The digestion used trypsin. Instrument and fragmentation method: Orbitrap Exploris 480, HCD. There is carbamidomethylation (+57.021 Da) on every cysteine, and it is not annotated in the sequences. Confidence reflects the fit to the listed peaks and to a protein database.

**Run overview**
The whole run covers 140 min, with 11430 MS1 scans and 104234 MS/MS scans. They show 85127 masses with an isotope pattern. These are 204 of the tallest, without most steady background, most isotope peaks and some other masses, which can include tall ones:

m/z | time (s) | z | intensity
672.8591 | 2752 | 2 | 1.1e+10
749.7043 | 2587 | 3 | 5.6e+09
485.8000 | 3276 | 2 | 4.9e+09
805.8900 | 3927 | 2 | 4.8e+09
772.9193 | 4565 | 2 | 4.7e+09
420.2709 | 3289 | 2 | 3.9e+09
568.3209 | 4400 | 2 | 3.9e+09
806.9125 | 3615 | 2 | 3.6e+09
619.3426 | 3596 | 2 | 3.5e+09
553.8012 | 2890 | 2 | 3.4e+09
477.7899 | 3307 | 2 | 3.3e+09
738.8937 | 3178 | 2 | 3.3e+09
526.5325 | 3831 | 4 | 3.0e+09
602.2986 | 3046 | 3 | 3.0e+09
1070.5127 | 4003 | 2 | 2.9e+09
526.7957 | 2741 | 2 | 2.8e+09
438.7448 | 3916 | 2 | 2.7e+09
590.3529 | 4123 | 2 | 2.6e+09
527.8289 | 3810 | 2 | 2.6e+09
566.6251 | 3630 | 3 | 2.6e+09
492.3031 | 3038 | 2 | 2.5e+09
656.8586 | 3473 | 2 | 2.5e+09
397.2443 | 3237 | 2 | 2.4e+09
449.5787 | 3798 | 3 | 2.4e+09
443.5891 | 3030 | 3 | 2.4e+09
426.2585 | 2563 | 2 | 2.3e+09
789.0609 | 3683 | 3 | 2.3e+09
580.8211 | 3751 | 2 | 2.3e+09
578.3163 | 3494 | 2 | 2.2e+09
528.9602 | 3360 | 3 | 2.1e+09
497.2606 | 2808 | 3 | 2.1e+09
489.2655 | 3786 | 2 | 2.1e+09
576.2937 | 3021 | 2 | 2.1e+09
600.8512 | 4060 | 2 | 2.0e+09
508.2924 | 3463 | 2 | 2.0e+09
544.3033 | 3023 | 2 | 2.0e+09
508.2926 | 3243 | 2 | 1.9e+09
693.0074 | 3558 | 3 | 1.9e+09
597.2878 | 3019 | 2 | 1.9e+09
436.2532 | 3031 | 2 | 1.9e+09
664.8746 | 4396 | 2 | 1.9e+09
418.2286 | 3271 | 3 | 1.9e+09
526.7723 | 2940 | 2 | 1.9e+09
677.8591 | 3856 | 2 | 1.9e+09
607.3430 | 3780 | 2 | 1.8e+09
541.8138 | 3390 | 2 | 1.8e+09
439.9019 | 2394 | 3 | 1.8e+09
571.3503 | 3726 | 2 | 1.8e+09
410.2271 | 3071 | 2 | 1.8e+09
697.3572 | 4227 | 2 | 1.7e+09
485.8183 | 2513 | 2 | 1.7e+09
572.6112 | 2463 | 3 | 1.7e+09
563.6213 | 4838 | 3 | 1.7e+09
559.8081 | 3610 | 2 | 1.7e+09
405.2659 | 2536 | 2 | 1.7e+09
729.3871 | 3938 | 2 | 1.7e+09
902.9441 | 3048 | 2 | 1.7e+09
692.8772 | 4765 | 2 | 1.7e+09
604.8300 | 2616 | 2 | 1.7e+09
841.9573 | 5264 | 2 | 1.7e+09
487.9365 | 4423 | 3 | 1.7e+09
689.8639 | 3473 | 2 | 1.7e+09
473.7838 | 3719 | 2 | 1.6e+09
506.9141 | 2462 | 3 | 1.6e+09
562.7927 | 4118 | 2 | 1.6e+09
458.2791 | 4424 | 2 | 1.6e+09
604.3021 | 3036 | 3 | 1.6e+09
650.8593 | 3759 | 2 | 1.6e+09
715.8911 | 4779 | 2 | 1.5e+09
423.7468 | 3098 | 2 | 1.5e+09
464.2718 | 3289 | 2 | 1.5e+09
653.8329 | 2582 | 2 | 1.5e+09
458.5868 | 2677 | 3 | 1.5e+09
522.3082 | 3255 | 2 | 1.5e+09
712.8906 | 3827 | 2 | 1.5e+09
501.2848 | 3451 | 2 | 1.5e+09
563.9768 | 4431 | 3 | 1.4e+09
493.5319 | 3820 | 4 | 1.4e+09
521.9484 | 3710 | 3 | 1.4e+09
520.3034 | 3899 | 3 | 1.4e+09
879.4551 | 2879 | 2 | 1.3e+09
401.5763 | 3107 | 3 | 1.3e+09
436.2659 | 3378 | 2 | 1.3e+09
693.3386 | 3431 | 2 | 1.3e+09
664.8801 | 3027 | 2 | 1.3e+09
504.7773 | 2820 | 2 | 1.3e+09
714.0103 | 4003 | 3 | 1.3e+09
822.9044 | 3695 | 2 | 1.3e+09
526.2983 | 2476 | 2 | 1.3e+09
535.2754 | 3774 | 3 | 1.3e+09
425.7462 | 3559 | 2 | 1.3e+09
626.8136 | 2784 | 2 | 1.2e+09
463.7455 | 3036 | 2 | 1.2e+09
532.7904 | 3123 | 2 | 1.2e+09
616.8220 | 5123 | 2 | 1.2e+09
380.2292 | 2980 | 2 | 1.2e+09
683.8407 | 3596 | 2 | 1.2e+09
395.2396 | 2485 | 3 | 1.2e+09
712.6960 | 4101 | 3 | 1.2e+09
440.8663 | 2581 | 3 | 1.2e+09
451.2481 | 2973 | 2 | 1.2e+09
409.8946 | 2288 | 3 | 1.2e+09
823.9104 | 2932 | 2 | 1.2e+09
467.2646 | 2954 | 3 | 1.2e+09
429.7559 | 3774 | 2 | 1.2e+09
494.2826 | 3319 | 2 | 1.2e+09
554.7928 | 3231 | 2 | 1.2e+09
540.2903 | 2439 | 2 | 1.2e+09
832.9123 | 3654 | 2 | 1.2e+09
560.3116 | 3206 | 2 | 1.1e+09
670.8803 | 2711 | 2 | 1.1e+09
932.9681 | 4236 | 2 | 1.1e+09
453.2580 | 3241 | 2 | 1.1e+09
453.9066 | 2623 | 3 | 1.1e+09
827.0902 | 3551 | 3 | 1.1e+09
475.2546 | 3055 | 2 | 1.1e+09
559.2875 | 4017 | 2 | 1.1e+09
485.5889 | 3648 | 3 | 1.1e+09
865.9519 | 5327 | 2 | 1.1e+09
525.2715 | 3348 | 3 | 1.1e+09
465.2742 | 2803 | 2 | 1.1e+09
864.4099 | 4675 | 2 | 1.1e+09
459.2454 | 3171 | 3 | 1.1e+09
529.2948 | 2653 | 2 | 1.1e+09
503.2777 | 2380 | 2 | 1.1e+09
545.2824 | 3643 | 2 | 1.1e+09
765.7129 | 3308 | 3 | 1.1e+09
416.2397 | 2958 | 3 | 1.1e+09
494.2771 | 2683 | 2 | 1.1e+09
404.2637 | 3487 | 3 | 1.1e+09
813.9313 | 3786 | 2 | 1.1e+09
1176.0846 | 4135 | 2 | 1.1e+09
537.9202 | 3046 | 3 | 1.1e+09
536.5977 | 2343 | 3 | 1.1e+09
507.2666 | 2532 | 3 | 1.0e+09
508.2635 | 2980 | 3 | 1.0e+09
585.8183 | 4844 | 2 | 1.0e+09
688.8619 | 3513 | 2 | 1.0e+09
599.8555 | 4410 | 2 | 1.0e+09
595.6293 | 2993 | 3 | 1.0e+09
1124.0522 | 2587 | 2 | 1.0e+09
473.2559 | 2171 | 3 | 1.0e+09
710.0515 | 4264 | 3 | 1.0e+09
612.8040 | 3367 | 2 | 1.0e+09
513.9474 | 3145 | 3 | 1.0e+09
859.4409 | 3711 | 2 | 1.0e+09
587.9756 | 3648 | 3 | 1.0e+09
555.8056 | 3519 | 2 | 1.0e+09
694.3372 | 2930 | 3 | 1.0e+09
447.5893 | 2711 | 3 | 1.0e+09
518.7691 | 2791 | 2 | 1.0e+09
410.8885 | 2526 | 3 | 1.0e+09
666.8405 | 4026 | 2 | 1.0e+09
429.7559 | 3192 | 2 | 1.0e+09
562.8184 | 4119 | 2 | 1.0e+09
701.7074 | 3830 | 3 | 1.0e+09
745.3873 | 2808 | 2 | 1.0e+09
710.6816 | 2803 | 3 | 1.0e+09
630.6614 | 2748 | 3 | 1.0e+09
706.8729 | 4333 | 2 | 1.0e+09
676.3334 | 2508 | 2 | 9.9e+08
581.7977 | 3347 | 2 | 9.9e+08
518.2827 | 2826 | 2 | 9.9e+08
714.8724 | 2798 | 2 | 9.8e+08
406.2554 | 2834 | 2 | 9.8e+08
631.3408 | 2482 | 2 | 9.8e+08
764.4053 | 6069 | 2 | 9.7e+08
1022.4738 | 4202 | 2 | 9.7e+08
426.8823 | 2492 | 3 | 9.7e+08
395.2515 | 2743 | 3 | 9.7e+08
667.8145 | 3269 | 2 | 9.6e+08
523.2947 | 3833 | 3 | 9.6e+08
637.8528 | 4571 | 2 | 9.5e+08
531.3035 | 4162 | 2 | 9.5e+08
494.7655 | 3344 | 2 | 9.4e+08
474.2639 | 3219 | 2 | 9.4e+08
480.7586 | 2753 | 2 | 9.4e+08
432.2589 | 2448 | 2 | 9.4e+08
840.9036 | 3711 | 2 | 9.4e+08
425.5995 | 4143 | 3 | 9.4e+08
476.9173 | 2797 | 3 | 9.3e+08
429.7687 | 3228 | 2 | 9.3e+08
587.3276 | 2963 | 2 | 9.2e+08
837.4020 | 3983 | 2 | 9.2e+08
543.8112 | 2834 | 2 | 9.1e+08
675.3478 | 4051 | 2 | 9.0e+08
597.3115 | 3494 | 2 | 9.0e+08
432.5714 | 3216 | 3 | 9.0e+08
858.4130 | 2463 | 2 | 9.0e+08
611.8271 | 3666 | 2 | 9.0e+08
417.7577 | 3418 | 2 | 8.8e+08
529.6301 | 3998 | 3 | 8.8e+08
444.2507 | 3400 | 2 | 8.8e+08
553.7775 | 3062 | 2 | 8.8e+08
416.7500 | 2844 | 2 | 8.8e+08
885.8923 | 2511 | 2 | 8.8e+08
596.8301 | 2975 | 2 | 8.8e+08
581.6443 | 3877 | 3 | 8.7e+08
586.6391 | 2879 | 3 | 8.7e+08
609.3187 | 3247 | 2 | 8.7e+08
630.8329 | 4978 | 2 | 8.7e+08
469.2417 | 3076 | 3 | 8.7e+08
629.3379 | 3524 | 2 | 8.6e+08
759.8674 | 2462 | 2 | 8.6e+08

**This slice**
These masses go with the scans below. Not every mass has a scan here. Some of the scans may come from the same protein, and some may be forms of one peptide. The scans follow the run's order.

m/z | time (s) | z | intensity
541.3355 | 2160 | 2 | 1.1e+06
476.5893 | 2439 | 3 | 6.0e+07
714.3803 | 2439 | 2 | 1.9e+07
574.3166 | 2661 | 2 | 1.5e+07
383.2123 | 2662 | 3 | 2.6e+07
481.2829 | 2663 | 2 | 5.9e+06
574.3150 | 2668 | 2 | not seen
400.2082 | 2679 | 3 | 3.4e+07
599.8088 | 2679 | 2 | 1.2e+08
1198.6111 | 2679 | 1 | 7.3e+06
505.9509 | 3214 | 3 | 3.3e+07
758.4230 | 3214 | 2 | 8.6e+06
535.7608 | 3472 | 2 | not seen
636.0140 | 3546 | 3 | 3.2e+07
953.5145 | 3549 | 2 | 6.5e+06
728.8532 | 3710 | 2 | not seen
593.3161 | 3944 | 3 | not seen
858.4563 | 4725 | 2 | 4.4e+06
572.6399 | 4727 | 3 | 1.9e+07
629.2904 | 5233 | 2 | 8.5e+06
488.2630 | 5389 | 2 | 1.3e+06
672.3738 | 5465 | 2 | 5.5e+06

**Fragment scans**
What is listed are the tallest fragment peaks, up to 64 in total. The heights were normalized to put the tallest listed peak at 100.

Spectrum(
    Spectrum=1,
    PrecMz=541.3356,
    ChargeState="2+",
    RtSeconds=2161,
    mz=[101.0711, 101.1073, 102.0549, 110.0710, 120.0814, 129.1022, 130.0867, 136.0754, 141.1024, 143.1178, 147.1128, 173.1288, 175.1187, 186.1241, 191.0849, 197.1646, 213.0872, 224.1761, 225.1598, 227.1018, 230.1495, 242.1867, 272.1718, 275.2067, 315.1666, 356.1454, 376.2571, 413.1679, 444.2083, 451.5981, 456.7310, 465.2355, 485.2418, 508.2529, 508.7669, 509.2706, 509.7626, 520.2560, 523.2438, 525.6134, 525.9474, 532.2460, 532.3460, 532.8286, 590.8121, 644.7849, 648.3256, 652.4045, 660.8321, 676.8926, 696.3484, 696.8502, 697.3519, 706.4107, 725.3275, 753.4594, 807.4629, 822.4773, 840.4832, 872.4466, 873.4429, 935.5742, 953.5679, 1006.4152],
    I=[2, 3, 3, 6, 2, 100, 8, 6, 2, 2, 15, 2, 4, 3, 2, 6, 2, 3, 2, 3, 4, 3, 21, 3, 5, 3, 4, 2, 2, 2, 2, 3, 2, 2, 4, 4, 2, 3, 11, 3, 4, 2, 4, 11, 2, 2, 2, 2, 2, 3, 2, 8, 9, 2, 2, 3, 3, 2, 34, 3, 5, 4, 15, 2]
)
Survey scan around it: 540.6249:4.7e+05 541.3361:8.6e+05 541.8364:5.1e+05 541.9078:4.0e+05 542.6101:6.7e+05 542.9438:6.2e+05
Ranked matches: {"KISTYITKK": "99%"}
From: Chaperone protein HtpG (DWX27_05460, A0AAQ0LRB9, Bacteroides intestinalis)
Peak annotations: 147.1128 y1, 275.2067 y2, 376.2571 y3, 652.4045 y5, 753.4594 y6, 840.4832 y7, 953.5679 y8, 242.1867 b2, 706.4107 b6, 807.4629 b7, 129.1022 y1-H2O, 130.0867 y1-NH3, 822.4773 y7-H2O, 224.1761 b2-H2O, 225.1598 b2-NH3, 101.1073 a1, 532.8286 parent-NH3++, 465.2355 int ISTY, 136.0754 imm(Y)

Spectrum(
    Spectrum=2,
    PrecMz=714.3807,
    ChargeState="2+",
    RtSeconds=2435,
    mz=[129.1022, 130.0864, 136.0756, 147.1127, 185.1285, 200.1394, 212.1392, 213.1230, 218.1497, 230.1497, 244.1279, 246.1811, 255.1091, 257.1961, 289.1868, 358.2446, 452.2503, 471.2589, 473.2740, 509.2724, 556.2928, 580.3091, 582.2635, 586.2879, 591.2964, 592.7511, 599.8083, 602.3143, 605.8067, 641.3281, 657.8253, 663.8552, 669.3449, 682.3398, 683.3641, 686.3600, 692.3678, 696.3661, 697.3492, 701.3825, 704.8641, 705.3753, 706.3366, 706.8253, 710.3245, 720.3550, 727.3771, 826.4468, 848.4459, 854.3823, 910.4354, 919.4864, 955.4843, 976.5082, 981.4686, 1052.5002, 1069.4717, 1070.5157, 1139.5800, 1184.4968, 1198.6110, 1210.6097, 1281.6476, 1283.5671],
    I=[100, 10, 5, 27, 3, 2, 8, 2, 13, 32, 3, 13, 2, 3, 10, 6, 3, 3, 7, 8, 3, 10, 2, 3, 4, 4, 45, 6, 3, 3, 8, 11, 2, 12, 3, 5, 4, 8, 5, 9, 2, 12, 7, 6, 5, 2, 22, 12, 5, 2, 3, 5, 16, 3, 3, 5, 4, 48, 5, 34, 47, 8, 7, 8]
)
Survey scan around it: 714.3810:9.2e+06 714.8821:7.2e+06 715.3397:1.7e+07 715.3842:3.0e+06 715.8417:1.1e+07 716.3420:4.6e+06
Ranked matches: {"TKKDEVFAGYAAK": "99%"}
From: Chaperone protein HtpG (DWX27_05460, A0AAQ0LRB9, Bacteroides intestinalis)
Peak annotations: 147.1127 y1, 218.1497 y2, 289.1868 y3, 452.2503 y4, 509.2724 y5, 580.3091 y6, 727.3771 y7, 826.4468 y8, 955.4843 y9, 1070.5157 y10, 1198.6110 y11, 599.8083 y11++, 663.8552 y12++, 230.1497 b2, 358.2446 b3, 473.2740 b4, 602.3143 b5, 701.3825 b6, 848.4459 b7, 919.4864 b8, 976.5082 b9, 1139.5800 b10, 1210.6097 b11, 605.8067 b11++, 1281.6476 b12, 641.3281 b12++, 129.1022 y1-H2O, 130.0864 y1-NH3, 200.1394 y2-H2O, 1052.5002 y10-H2O, 591.2964 y11-NH3++, 212.1392 b2-H2O, 213.1230 b2-NH3, 705.3753 parent-H2O++, 244.1279 int KD, 257.1961 int KK, 136.0756 imm(Y)
Further peaks fit a co-eluting peptide: DRYFQSGTNDVK/2 at m/z 715.34, with 246.1811 y2, 582.2635 b4, 710.3245 b5, 720.3550 y7, 854.3823 b7, 1069.4717 b9, 1184.4968 b10, 1283.5671 b11

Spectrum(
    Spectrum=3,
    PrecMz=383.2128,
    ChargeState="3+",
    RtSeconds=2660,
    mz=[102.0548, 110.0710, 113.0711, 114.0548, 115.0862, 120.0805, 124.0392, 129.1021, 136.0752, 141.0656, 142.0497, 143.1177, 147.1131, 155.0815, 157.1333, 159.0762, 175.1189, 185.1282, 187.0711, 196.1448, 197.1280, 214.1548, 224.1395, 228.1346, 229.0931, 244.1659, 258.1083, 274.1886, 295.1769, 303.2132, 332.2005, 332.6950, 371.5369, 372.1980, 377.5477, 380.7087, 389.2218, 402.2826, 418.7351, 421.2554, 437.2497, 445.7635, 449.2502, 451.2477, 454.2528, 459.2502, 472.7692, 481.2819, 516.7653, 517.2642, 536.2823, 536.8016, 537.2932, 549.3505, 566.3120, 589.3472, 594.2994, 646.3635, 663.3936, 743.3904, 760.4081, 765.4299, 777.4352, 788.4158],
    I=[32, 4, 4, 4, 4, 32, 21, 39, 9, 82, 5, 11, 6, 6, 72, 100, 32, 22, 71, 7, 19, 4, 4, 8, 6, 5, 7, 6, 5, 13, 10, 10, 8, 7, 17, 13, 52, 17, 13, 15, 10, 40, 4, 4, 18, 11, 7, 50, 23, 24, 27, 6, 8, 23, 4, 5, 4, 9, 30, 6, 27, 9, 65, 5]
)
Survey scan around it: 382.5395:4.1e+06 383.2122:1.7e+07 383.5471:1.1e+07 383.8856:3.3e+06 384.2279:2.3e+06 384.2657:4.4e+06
Ranked matches: {"GEALNNFVKR": "99%"}
From: Chaperone protein HtpG (DWX27_05460, A0AAQ0LRB9, Bacteroides intestinalis)
Peak annotations: 175.1189 y1, 303.2132 y2, 402.2826 y3, 549.3505 y4, 663.3936 y5, 332.2005 y5++, 777.4352 y6, 389.2218 y6++, 445.7635 y7++, 481.2819 y8++, 187.0711 b2, 258.1083 b3, 646.3635 y5-NH3, 760.4081 y6-NH3, 380.7087 y6-NH3++, 437.2497 y7-NH3++, 472.7692 y8-NH3++, 536.8016 y9-H2O++, 537.2932 y9-NH3++, 159.0762 a2, 157.1333 int AL-CO, 185.1282 int AL, 228.1346 int LN, 229.0931 int NN, 102.0548 imm(E), 120.0805 imm(F)

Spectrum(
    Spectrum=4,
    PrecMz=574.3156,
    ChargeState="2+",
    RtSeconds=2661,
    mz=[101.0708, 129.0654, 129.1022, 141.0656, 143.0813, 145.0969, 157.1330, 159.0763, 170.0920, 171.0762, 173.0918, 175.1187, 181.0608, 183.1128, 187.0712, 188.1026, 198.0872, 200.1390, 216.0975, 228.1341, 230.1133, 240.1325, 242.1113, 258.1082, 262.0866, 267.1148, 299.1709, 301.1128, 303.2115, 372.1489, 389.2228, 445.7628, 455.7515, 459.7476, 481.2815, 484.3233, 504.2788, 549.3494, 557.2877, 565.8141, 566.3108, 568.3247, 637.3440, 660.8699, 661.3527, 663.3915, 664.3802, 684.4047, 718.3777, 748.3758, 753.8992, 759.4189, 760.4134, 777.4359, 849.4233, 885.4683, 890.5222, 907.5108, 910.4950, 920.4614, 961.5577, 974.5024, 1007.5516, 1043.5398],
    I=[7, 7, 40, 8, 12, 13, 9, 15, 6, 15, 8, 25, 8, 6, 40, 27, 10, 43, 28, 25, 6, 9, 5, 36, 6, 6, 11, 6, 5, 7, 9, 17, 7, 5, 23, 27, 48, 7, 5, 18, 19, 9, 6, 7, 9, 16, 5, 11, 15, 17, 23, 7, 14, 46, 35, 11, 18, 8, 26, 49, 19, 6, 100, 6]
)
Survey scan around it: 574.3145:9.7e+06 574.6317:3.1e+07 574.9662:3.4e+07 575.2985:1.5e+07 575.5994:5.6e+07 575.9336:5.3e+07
Same neutral mass as scan 3, in a different charge state and at about the same time. Recurring here: that scan's y1, y2, y4, y5, y6, y6++, y7++ and y8++.
Ranked matches: {"GEALNNFVKR": "99%"}
From: Chaperone protein HtpG (DWX27_05460, A0AAQ0LRB9, Bacteroides intestinalis)
Peak annotations: 175.1187 y1, 303.2115 y2, 549.3494 y4, 663.3915 y5, 777.4359 y6, 389.2228 y6++, 890.5222 y7, 445.7628 y7++, 961.5577 y8, 481.2815 y8++, 187.0712 b2, 258.1082 b3, 760.4134 y6-NH3, 159.0763 a2, 230.1133 a3
Further peaks fit a co-eluting peptide: NLATSQMVQR/2 at m/z 574.30, with 228.1341 b2, 299.1709 b3, 748.3758 y6, 849.4233 y7, 920.4614 y8

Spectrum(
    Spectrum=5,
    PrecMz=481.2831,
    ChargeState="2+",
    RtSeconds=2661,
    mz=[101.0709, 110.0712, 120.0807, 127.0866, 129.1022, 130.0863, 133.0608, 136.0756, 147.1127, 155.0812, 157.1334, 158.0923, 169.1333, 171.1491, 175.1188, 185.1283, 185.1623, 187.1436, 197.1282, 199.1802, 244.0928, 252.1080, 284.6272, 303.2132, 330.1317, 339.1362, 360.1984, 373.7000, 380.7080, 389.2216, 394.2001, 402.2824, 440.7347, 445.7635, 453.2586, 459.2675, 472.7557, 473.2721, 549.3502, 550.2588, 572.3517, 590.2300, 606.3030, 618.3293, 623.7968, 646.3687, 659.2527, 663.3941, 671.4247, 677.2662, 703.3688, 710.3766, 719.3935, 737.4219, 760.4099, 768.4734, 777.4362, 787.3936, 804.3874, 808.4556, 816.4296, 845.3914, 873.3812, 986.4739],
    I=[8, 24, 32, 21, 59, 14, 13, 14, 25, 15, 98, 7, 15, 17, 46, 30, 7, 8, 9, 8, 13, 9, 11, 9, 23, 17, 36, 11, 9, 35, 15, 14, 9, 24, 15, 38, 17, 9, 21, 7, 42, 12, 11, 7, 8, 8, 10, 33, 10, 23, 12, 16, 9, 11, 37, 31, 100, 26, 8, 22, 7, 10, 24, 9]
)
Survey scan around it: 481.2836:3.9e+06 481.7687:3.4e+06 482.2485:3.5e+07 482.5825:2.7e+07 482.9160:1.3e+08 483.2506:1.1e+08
Relative to scan 3, the neutral mass is about 186.06 Da lighter. The two peak together, so the shorter may have broken off the longer in the ion source. Shared peaks include scan 3's y1, y2, y3, y4, y5, y6, y6++ and y7++.
Ranked matches: {"ALNNFVKR": "99%"}
From: Chaperone protein HtpG (DWX27_05460, A0AAQ0LRB9, Bacteroides intestinalis)
Peak annotations: 175.1188 y1, 303.2132 y2, 402.2824 y3, 549.3502 y4, 663.3941 y5, 777.4362 y6, 389.2216 y6++, 445.7635 y7++, 185.1283 b2, 158.0923 y1-NH3, 646.3687 y5-NH3, 760.4099 y6-NH3, 380.7080 y6-NH3++, 157.1334 a2, 120.0807 imm(F)

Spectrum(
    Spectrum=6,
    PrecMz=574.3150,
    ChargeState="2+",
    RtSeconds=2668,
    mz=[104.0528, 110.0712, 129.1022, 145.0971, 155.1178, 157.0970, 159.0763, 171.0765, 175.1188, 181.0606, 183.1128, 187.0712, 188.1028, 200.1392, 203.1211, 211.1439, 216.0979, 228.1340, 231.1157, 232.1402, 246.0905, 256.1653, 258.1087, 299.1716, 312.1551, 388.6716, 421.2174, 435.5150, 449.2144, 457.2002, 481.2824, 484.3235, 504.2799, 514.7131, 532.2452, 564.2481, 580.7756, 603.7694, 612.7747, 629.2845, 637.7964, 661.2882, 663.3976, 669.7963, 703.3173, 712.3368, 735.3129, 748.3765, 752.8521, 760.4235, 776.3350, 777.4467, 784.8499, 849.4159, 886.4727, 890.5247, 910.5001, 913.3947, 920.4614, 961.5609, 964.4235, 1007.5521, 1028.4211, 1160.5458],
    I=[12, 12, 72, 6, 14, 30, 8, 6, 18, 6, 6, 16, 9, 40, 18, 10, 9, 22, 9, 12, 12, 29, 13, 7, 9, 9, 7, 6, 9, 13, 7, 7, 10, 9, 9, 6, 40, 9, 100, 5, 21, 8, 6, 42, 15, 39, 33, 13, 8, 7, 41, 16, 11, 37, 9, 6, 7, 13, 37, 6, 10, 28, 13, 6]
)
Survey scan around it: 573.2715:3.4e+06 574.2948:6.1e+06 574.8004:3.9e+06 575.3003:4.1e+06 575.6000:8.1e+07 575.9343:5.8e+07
Same neutral mass as scan 3, in a different charge state and at about the same time. The peaks in common include that scan's b2, b3, y1, y5, y6 and y8++.
Ranked matches: {"GEALNNFVKR": "90%"}
From: Chaperone protein HtpG (DWX27_05460, A0AAQ0LRB9, Bacteroides intestinalis)
Peak annotations: 175.1188 y1, 663.3976 y5, 777.4467 y6, 890.5247 y7, 961.5609 y8, 481.2824 y8++, 187.0712 b2, 258.1087 b3, 760.4235 y6-NH3, 159.0763 a2

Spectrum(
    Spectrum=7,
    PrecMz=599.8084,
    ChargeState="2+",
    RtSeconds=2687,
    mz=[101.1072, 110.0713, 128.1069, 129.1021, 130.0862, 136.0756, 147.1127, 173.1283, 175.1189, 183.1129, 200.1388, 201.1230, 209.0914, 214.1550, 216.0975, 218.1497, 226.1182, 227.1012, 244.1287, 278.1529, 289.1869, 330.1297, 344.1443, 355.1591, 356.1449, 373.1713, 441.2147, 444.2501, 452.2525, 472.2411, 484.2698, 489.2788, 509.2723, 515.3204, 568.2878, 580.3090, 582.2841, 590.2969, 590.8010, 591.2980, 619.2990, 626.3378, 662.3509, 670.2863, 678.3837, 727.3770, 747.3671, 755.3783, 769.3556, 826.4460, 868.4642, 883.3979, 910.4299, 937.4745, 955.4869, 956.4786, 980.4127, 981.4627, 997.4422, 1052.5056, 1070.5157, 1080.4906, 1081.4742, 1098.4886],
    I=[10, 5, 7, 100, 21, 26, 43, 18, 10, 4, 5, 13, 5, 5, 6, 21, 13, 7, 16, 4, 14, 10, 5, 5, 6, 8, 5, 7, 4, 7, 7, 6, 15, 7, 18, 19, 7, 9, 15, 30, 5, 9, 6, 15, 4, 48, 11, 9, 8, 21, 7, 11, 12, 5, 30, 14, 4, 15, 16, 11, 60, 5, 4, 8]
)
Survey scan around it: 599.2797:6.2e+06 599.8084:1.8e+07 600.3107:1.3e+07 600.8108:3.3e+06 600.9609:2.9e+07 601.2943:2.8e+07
Relative to scan 2, this peptide measures about 229.14 Da lighter. The peaks in common include that scan's y3, y4, y5, y6, y7, y8, y9 and y10. Moved by the same mass: that scan's b4 to 244.1287 (b2 here), b5 to 373.1713 (b3 here), b6 to 472.2411 (b4 here), b9 to 747.3671 (b7 here), b10 to 910.4299 (b8 here).
Ranked matches: {"KDEVFAGYAAK": "99%"}
From: Chaperone protein HtpG (DWX27_05460, A0AAQ0LRB9, Bacteroides intestinalis)
Peak annotations: 147.1127 y1, 218.1497 y2, 289.1869 y3, 452.2525 y4, 509.2723 y5, 580.3090 y6, 727.3770 y7, 826.4460 y8, 955.4869 y9, 1070.5157 y10, 244.1287 b2, 373.1713 b3, 472.2411 b4, 747.3671 b7, 910.4299 b8, 981.4627 b9, 1052.5056 b10, 129.1021 y1-H2O, 130.0862 y1-NH3, 200.1388 y2-H2O, 201.1230 y2-NH3, 937.4745 y9-H2O, 226.1182 b2-H2O, 227.1012 b2-NH3, 355.1591 b3-H2O, 356.1449 b3-NH3, 101.1072 a1, 590.8010 parent-H2O++, 591.2980 parent-NH3++, 344.1443 int DEV, 136.0756 imm(Y)
Further peaks fit a co-eluting peptide: VTNNVNDYMK/2 at m/z 599.28, with 278.1529 y2, 441.2147 y3, 670.2863 y5, 769.3556 y6, 883.3979 y7, 997.4422 y8, 1098.4886 y9

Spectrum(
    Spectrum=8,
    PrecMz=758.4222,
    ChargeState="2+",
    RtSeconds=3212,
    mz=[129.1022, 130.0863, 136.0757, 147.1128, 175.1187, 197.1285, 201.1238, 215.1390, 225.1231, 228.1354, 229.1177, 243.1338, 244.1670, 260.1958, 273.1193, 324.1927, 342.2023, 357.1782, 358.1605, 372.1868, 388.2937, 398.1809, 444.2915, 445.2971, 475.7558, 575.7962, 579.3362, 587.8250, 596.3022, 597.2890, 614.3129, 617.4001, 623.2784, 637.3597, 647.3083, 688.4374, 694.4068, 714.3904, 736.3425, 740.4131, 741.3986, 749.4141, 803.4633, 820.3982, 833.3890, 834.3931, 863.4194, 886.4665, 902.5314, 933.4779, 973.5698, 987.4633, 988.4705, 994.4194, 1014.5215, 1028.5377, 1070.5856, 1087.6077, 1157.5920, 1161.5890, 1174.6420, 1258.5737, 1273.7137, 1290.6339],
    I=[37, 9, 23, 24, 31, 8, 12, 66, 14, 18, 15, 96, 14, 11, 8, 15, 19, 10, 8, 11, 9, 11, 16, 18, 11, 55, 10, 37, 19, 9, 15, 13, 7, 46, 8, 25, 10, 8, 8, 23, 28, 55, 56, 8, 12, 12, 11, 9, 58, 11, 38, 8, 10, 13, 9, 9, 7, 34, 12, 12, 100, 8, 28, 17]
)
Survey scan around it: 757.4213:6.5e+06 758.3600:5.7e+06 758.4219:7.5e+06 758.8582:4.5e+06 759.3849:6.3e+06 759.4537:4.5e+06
Ranked matches: {"ELVSNAVDATQKLK": "99%"}
From: Chaperone protein HtpG (DWX27_05460, A0AAQ0LRB9, Bacteroides intestinalis)
Peak annotations: 147.1128 y1, 260.1958 y2, 388.2937 y3, 617.4001 y5, 688.4374 y6, 803.4633 y7, 902.5314 y8, 973.5698 y9, 1087.6077 y10, 1174.6420 y11, 587.8250 y11++, 1273.7137 y12, 637.3597 y12++, 243.1338 b2, 342.2023 b3, 614.3129 b6, 129.1022 y1-H2O, 130.0863 y1-NH3, 1070.5856 y10-NH3, 225.1231 b2-H2O, 324.1927 b3-H2O, 596.3022 b6-H2O, 597.2890 b6-NH3, 215.1390 a2, 749.4141 parent-H2O++, 273.1193 int SNA, 372.1868 int VSNA
Further peaks fit a co-eluting peptide: VQEFQQQADSLPK/2 at m/z 759.38, with 228.1354 b2, 244.1670 y2, 357.1782 b3, 886.4665 y8, 1014.5215 y9, 1161.5890 y10, 1290.6339 y11

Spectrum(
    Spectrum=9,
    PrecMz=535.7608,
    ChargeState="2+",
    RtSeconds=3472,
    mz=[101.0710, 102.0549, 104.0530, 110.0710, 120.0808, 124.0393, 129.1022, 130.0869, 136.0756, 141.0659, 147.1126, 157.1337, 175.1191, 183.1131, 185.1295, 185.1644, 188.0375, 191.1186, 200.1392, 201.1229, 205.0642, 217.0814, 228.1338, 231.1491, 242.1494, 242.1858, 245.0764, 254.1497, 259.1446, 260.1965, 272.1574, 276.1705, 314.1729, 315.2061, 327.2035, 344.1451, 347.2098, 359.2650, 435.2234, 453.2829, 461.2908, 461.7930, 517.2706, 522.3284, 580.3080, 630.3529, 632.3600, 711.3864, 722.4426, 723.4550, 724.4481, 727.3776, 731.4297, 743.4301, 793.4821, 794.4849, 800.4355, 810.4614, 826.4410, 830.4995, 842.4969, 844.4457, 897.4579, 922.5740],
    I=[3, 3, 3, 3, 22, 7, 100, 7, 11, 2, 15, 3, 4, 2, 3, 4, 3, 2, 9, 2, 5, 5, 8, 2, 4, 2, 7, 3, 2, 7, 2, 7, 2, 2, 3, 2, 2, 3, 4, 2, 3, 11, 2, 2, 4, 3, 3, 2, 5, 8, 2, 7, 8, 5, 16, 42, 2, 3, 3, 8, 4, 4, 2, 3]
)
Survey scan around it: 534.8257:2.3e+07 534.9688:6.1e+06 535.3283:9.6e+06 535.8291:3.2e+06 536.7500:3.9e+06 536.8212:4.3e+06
Compared with scan 7, the neutral mass is about 128.10 Da lighter. Recurring here: that scan's y1, y6, y7 and y8. Moved by the same mass: scan 7's b3 to 245.0764 (b2 here), b4 to 344.1451 (b3 here).
Ranked matches: {"DEVFAGYAAK": "90%"}
From: Chaperone protein HtpG (DWX27_05460, A0AAQ0LRB9, Bacteroides intestinalis)
Peak annotations: 147.1126 y1, 580.3080 y6, 727.3776 y7, 826.4410 y8, 245.0764 b2, 344.1451 b3, 129.1022 y1-H2O, 130.0869 y1-NH3, 200.1392 y2-H2O, 201.1229 y2-NH3, 272.1574 y3-NH3, 435.2234 y4-NH3, 217.0814 a2, 102.0549 imm(E), 120.0808 imm(F), 136.0756 imm(Y)
Further peaks fit a co-eluting peptide: FKASIYVLK/2 at m/z 534.82, with 260.1965 y2, 276.1705 b2, 347.2098 b3, 359.2650 y3, 522.3284 y4, 722.4426 y6, 793.4821 y7

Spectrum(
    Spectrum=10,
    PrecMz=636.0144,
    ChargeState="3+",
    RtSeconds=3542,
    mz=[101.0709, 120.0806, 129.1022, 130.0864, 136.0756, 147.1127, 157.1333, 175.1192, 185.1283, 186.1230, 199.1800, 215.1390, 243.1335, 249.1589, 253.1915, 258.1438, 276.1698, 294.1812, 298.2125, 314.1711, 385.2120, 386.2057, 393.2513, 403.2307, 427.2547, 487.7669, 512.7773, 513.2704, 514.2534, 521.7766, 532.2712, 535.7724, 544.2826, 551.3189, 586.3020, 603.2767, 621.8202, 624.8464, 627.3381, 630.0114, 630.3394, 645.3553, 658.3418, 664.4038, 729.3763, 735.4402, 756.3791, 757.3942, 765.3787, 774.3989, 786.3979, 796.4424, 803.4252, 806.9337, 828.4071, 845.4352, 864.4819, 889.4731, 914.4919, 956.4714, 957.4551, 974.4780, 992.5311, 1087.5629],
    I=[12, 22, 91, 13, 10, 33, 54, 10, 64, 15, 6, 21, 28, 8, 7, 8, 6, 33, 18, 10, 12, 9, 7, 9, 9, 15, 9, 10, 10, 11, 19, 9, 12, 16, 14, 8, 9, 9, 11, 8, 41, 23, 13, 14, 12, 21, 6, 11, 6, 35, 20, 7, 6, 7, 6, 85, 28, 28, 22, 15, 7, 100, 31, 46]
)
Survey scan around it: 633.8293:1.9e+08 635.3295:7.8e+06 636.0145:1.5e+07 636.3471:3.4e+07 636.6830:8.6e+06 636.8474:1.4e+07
Ranked matches: {"KGETLEAGKQEALSAVFK": "99%"}
From: Chaperone protein HtpG (DWX27_05460, A0AAQ0LRB9, Bacteroides intestinalis)
Peak annotations: 147.1127 y1, 294.1812 y2, 393.2513 y3, 551.3189 y5, 664.4038 y6, 735.4402 y7, 864.4819 y8, 992.5311 y9, 624.8464 y12++, 796.4424 y15++, 889.4731 y17++, 186.1230 b2, 658.3418 b6, 729.3763 b7, 786.3979 b8, 914.4919 b9, 521.7766 b10++, 586.3020 b11++, 621.8202 b12++, 757.3942 b15++, 806.9337 b16++, 129.1022 y1-H2O, 130.0864 y1-NH3, 276.1698 y2-H2O, 487.7669 y9-H2O++, 512.7773 b10-H2O++, 513.2704 b10-NH3++, 630.0114 parent-H2O+++, 630.3394 parent-NH3+++, 258.1438 int SAV, 314.1711 int LEA, 386.2057 int KQE, 101.0709 imm(Q), 120.0806 imm(F)
Further peaks fit a co-eluting peptide: ALIEAELEQQK/2 at m/z 636.35, with 185.1283 b2, 298.2125 b3, 403.2307 y3, 427.2547 b4, 532.2712 y4, 627.3381 b6, 645.3553 y5, 774.3989 y6, 845.4352 y7, 974.4780 y8, 1087.5629 y9

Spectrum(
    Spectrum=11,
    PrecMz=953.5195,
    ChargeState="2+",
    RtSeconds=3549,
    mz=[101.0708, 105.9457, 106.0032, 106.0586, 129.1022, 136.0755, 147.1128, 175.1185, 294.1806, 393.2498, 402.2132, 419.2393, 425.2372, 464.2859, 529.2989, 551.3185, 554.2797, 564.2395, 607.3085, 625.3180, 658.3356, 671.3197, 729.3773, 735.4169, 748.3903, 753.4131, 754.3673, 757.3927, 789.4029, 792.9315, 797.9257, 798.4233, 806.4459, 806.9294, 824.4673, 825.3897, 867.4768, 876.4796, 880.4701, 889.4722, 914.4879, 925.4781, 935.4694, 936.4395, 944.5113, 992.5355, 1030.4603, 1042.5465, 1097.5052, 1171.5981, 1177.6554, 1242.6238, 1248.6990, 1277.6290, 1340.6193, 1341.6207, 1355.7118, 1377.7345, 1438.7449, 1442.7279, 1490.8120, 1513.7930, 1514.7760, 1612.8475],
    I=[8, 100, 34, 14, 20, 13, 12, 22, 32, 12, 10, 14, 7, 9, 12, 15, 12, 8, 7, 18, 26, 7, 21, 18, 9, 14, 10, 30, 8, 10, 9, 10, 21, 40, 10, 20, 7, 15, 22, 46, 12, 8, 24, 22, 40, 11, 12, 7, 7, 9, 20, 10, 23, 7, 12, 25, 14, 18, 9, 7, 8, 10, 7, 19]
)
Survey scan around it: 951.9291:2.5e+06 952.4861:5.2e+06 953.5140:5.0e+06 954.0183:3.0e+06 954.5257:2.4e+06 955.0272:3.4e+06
The same neutral mass as scan 10, in a different charge state and at about the same time. Recurring here: that scan's b15++, b16++, y1, y2, y3, y5, y9 and y17++.
Ranked matches: {"KGETLEAGKQEALSAVFK": "99%"}
From: Chaperone protein HtpG (DWX27_05460, A0AAQ0LRB9, Bacteroides intestinalis)
Peak annotations: 147.1128 y1, 294.1806 y2, 393.2498 y3, 464.2859 y4, 551.3185 y5, 992.5355 y9, 1177.6554 y11, 1248.6990 y12, 1377.7345 y13, 1490.8120 y14, 889.4722 y17++, 529.2989 b5, 658.3356 b6, 729.3773 b7, 914.4879 b9, 1042.5465 b10, 1171.5981 b11, 1242.6238 b12, 1355.7118 b13, 1442.7279 b14, 1513.7930 b15, 757.3927 b15++, 1612.8475 b16, 806.9294 b16++, 880.4701 b17++, 129.1022 y1-H2O, 748.3903 b15-H2O++, 797.9257 b16-H2O++, 798.4233 b16-NH3++, 944.5113 parent-H2O++, 101.0708 imm(Q)

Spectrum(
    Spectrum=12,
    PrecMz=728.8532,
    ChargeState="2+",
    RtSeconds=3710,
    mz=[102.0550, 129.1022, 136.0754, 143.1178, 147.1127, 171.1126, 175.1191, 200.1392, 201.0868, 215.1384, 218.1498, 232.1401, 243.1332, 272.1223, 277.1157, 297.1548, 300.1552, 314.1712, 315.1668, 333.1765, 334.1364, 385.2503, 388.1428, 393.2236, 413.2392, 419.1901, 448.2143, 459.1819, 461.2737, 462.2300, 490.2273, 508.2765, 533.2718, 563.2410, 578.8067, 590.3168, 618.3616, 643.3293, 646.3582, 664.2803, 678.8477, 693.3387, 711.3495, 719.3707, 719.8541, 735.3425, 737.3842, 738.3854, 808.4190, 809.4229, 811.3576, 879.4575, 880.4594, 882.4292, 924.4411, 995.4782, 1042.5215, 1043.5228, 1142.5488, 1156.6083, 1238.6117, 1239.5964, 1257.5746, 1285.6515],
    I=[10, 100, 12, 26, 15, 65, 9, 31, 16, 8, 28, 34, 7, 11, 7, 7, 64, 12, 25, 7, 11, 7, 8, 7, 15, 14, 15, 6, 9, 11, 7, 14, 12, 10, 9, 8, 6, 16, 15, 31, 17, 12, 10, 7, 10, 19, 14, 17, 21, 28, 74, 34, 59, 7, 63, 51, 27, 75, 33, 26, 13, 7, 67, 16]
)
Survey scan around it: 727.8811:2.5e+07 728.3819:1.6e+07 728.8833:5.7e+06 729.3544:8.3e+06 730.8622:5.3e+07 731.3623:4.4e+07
Ranked matches: {"AKDFALFTDTDGR": "90%"}
From: Chaperone protein HtpG (DWX27_05460, A0AAQ0LRB9, Bacteroides intestinalis)
Peak annotations: 175.1191 y1, 232.1401 y2, 448.2143 y4, 563.2410 y5, 811.3576 y7, 924.4411 y8, 995.4782 y9, 1142.5488 y10, 1257.5746 y11, 693.3387 y12++, 200.1392 b2, 315.1668 b3, 462.2300 b4, 533.2718 b5, 646.3582 b6, 297.1548 b3-H2O, 618.3616 a6, 719.8541 parent-H2O++
Further peaks fit a co-eluting peptide: VAELYAAFEKDAK/2 at m/z 727.88, with 147.1127 y1, 171.1126 b2, 218.1498 y2, 300.1552 b3, 333.1765 y3, 413.2392 b4, 461.2737 y4, 590.3168 y5, 737.3842 y6, 808.4190 y7, 879.4575 y8, 1042.5215 y9

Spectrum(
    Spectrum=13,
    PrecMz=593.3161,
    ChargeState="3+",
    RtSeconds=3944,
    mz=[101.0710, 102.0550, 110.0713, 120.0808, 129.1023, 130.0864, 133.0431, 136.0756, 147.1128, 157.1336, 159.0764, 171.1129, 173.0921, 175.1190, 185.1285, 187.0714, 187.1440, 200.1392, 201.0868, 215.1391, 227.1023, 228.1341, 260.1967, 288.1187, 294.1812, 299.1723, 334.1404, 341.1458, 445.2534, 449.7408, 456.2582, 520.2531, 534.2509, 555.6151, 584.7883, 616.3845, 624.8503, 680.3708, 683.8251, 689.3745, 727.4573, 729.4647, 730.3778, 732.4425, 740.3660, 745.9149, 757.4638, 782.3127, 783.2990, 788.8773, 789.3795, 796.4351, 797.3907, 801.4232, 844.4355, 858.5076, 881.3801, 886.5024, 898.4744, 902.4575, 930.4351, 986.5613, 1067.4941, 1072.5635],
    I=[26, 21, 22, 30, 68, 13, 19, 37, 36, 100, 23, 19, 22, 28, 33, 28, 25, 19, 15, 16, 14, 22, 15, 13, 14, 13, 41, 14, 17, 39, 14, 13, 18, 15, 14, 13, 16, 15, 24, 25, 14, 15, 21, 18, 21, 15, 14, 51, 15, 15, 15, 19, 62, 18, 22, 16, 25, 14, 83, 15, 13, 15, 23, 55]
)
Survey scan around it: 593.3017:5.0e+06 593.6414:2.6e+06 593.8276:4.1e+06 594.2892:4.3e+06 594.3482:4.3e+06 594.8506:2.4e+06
Compared with scan 10, the neutral mass is about 128.09 Da lighter. The peaks in common include scan 10's y1, y2, y12++ and y15++.
Ranked matches: {"GETLEAGKQEALSAVFK": "90%"}
From: Chaperone protein HtpG (DWX27_05460, A0AAQ0LRB9, Bacteroides intestinalis)
Peak annotations: 147.1128 y1, 294.1812 y2, 624.8503 y12++, 689.3745 y13++, 745.9149 y14++, 796.4351 y15++, 187.0714 b2, 288.1187 b3, 129.1023 y1-H2O, 130.0864 y1-NH3, 680.3708 y13-H2O++, 159.0764 a2, 101.0710 imm(Q), 102.0550 imm(E), 120.0808 imm(F)
Further peaks fit a co-eluting peptide: HLGPDM(+15.99)DVPAGDIGVGGR/3 at m/z 593.62, with 175.1190 y1, 445.2534 y5, 520.2531 b5, 782.3127 b7, 801.4232 y9, 881.3801 b8, 898.4744 y10

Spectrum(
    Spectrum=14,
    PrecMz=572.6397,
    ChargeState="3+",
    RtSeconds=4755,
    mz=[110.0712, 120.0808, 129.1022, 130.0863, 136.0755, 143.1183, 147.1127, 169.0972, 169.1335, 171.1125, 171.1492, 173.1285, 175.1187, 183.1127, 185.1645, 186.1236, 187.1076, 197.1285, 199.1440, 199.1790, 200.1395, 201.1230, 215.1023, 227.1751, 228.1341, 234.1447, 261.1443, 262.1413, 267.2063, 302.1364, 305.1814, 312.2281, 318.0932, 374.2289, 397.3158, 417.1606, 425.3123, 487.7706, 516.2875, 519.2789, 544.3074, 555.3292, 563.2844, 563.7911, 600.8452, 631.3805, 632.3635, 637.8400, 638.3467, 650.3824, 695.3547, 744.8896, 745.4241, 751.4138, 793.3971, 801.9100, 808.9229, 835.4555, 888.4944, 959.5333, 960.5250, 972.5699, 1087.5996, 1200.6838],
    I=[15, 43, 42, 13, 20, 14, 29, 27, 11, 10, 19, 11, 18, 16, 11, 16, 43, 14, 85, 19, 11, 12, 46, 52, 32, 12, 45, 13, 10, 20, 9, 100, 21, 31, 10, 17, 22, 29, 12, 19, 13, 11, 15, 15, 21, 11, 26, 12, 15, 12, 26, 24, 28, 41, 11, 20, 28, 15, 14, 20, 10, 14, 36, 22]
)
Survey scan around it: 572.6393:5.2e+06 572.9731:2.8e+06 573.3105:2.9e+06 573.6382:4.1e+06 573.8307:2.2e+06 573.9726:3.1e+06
Ranked matches: {"VDSDVIDNLIIKEDK": "99%"}
From: Chaperone protein HtpG (DWX27_05460, A0AAQ0LRB9, Bacteroides intestinalis)
Peak annotations: 147.1127 y1, 262.1413 y2, 519.2789 y4, 632.3635 y5, 972.5699 y8, 1087.5996 y9, 544.3074 y9++, 1200.6838 y10, 600.8452 y10++, 650.3824 y11++, 751.4138 y13++, 808.9229 y14++, 215.1023 b2, 302.1364 b3, 417.1606 b4, 129.1022 y1-H2O, 130.0863 y1-NH3, 187.1076 a2, 318.0932 int DSD

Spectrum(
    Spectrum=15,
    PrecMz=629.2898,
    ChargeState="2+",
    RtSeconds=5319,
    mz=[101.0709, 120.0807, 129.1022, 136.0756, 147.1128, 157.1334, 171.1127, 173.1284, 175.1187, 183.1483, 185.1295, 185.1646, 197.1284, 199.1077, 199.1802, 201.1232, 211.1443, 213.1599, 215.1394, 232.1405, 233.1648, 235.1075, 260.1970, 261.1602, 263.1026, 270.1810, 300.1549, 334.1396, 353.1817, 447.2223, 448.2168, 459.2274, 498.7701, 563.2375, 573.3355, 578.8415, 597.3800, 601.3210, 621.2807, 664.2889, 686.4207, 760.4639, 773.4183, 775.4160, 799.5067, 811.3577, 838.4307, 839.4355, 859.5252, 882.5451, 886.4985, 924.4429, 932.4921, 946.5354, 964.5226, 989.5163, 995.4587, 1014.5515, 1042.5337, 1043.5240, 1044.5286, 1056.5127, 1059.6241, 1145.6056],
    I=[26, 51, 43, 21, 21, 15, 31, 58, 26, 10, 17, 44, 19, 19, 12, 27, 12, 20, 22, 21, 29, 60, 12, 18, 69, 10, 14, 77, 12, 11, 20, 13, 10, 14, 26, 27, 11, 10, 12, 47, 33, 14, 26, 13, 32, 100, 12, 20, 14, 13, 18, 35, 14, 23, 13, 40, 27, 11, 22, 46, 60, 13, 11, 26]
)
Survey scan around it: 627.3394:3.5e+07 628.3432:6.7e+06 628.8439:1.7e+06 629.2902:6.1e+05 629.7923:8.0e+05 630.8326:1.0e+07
Relative to scan 12, this peptide measures about 199.13 Da lighter. Shared peaks include that scan's y1, y2, y4, y5, y7 and y8. Moved by the same mass: that scan's b4 to 263.1026 (b2 here), b5 to 334.1396 (b3 here), b6 to 447.2223 (b4 here).
Ranked matches: {"DFALFTDTDGR": "99%"}
From: Chaperone protein HtpG (DWX27_05460, A0AAQ0LRB9, Bacteroides intestinalis)
Peak annotations: 175.1187 y1, 232.1405 y2, 448.2168 y4, 563.2375 y5, 664.2889 y6, 811.3577 y7, 924.4429 y8, 263.1026 b2, 334.1396 b3, 447.2223 b4, 235.1075 a2, 120.0807 imm(F)
Further peaks fit a co-eluting peptide: TPLM(+15.99)LLSTLPR/2 at m/z 629.36, with 199.1077 b2, 459.2274 b4, 573.3355 y5, 686.4207 y6, 799.5067 y7, 946.5354 y8, 1059.6241 y9

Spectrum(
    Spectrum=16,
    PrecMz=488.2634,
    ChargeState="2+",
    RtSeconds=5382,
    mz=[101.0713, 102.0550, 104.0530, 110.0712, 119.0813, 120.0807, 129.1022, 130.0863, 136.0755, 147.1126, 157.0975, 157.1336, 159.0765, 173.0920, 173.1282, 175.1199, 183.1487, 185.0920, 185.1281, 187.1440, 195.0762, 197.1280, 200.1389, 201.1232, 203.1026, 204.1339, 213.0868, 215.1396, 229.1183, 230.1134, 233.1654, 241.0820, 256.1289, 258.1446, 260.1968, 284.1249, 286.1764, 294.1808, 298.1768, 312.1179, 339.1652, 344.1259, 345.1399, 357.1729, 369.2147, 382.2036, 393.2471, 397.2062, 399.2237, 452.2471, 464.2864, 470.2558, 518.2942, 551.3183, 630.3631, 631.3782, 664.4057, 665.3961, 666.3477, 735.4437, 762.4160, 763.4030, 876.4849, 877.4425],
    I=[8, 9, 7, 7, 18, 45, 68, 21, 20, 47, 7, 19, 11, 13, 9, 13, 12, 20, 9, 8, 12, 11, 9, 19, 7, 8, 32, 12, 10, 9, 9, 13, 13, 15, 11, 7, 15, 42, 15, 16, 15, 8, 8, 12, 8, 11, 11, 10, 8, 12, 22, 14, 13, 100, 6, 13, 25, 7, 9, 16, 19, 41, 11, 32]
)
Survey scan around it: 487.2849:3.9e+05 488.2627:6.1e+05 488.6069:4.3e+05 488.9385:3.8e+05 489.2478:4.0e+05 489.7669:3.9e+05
Against scan 10, this peptide measures about 930.51 Da lighter. The peaks in common include scan 10's y1, y2, y3, y5, y6 and y7.
Ranked matches: {"(-17.03)-QEALSAVFK": "99%"}
From: Chaperone protein HtpG (DWX27_05460, A0AAQ0LRB9, Bacteroides intestinalis)
Peak annotations: 147.1126 y1, 294.1808 y2, 393.2471 y3, 464.2864 y4, 551.3183 y5, 664.4057 y6, 735.4437 y7, 241.0820 b2, 312.1179 b3, 129.1022 y1-H2O, 130.0863 y1-NH3, 213.0868 a2, 284.1249 a3, 258.1446 int SAV, 101.0713 imm(Q), 102.0550 imm(E), 120.0807 imm(F)
Further peaks fit a co-eluting peptide: TQDIKLPSFDGLK/3 at m/z 487.94, with 230.1134 b2, 260.1968 y2, 345.1399 b3, 666.3477 y6, 763.4030 y7, 876.4849 y8

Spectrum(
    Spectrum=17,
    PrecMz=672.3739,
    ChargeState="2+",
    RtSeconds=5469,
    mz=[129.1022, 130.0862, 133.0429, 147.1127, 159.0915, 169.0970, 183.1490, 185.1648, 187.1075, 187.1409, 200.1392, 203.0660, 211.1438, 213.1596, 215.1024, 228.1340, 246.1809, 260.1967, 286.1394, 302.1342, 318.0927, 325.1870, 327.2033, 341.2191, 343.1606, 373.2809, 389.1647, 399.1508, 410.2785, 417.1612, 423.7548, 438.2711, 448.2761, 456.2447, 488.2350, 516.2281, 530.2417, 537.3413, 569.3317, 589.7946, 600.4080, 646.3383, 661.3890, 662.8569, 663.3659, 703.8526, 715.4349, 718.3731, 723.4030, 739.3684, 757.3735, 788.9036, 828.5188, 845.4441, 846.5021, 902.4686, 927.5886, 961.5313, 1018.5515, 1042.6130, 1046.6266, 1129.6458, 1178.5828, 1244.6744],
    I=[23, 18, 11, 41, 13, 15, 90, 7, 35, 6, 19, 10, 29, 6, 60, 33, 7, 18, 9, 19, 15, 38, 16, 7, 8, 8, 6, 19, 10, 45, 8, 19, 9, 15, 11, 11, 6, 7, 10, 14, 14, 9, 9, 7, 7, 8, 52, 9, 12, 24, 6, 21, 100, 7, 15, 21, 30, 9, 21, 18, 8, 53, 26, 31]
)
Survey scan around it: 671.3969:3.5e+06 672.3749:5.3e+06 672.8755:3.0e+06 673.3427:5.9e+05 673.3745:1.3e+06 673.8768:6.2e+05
Against scan 14, the neutral mass is about 372.16 Da lighter. The peaks in common include that scan's b2, b3, b4 and y1. Moved by the same mass: scan 14's y5 to 260.1967 (y2 here), y8 to 600.4080 (y5 here), y9 to 715.4349 (y6 here), y10 to 828.5188 (y7 here).
Ranked matches: {"VDSDVIDNLIIK": "99%"}
From: Chaperone protein HtpG (DWX27_05460, A0AAQ0LRB9, Bacteroides intestinalis)
Peak annotations: 147.1127 y1, 260.1967 y2, 373.2809 y3, 600.4080 y5, 715.4349 y6, 828.5188 y7, 927.5886 y8, 1042.6130 y9, 1129.6458 y10, 1244.6744 y11, 215.1024 b2, 302.1342 b3, 417.1612 b4, 516.2281 b5, 129.1022 y1-H2O, 130.0862 y1-NH3, 399.1508 b4-H2O, 187.1075 a2, 389.1647 a4, 488.2350 a5, 663.3659 parent-H2O++, 185.1648 int VI-CO, 200.1392 int NL-CO, 203.0660 int DS, 213.1596 int VI, 228.1340 int NL, 318.0927 int DSD, 341.2191 int NLI, 343.1606 int IDN, 456.2447 int IDNL

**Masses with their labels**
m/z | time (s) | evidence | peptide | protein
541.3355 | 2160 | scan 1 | KISTYITKK | Chaperone protein HtpG (A0AAQ0LRB9)
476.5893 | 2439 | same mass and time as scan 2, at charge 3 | TKKDEVFAGYAAK | Chaperone protein HtpG (A0AAQ0LRB9)
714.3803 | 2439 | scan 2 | TKKDEVFAGYAAK | Chaperone protein HtpG (A0AAQ0LRB9)
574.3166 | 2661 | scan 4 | GEALNNFVKR | Chaperone protein HtpG (A0AAQ0LRB9)
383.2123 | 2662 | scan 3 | GEALNNFVKR | Chaperone protein HtpG (A0AAQ0LRB9)
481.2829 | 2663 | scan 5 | ALNNFVKR | Chaperone protein HtpG (A0AAQ0LRB9)
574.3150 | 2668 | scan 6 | GEALNNFVKR | Chaperone protein HtpG (A0AAQ0LRB9)
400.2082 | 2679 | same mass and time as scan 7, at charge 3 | KDEVFAGYAAK | Chaperone protein HtpG (A0AAQ0LRB9)
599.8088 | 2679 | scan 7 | KDEVFAGYAAK | Chaperone protein HtpG (A0AAQ0LRB9)
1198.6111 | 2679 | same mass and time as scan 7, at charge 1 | KDEVFAGYAAK | Chaperone protein HtpG (A0AAQ0LRB9)
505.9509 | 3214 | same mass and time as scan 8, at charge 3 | ELVSNAVDATQKLK | Chaperone protein HtpG (A0AAQ0LRB9)
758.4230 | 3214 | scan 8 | ELVSNAVDATQKLK | Chaperone protein HtpG (A0AAQ0LRB9)
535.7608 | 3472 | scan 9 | DEVFAGYAAK | Chaperone protein HtpG (A0AAQ0LRB9)
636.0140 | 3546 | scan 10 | KGETLEAGKQEALSAVFK | Chaperone protein HtpG (A0AAQ0LRB9)
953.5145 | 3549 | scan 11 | KGETLEAGKQEALSAVFK | Chaperone protein HtpG (A0AAQ0LRB9)
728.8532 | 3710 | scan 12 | AKDFALFTDTDGR | Chaperone protein HtpG (A0AAQ0LRB9)
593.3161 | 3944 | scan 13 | GETLEAGKQEALSAVFK | Chaperone protein HtpG (A0AAQ0LRB9)
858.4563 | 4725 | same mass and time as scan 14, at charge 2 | VDSDVIDNLIIKEDK | Chaperone protein HtpG (A0AAQ0LRB9)
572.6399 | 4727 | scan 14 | VDSDVIDNLIIKEDK | Chaperone protein HtpG (A0AAQ0LRB9)
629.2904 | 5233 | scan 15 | DFALFTDTDGR | Chaperone protein HtpG (A0AAQ0LRB9)
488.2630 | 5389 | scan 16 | (-17.03)-QEALSAVFK | Chaperone protein HtpG (A0AAQ0LRB9)
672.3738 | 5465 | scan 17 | VDSDVIDNLIIK | Chaperone protein HtpG (A0AAQ0LRB9)

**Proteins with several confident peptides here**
- Scans 1, 2, 3, 4, 5, 6, 7, 8, 9, 10, 11, 12, 13, 14, 15, 16 and 17: 14 peptides of Chaperone protein HtpG (DWX27_05460, A0AAQ0LRB9, Bacteroides intestinalis). These scans cover residues 31-44, 337-345, 386-398, 472-504, 635-647 and 667-676 of its 681 residues.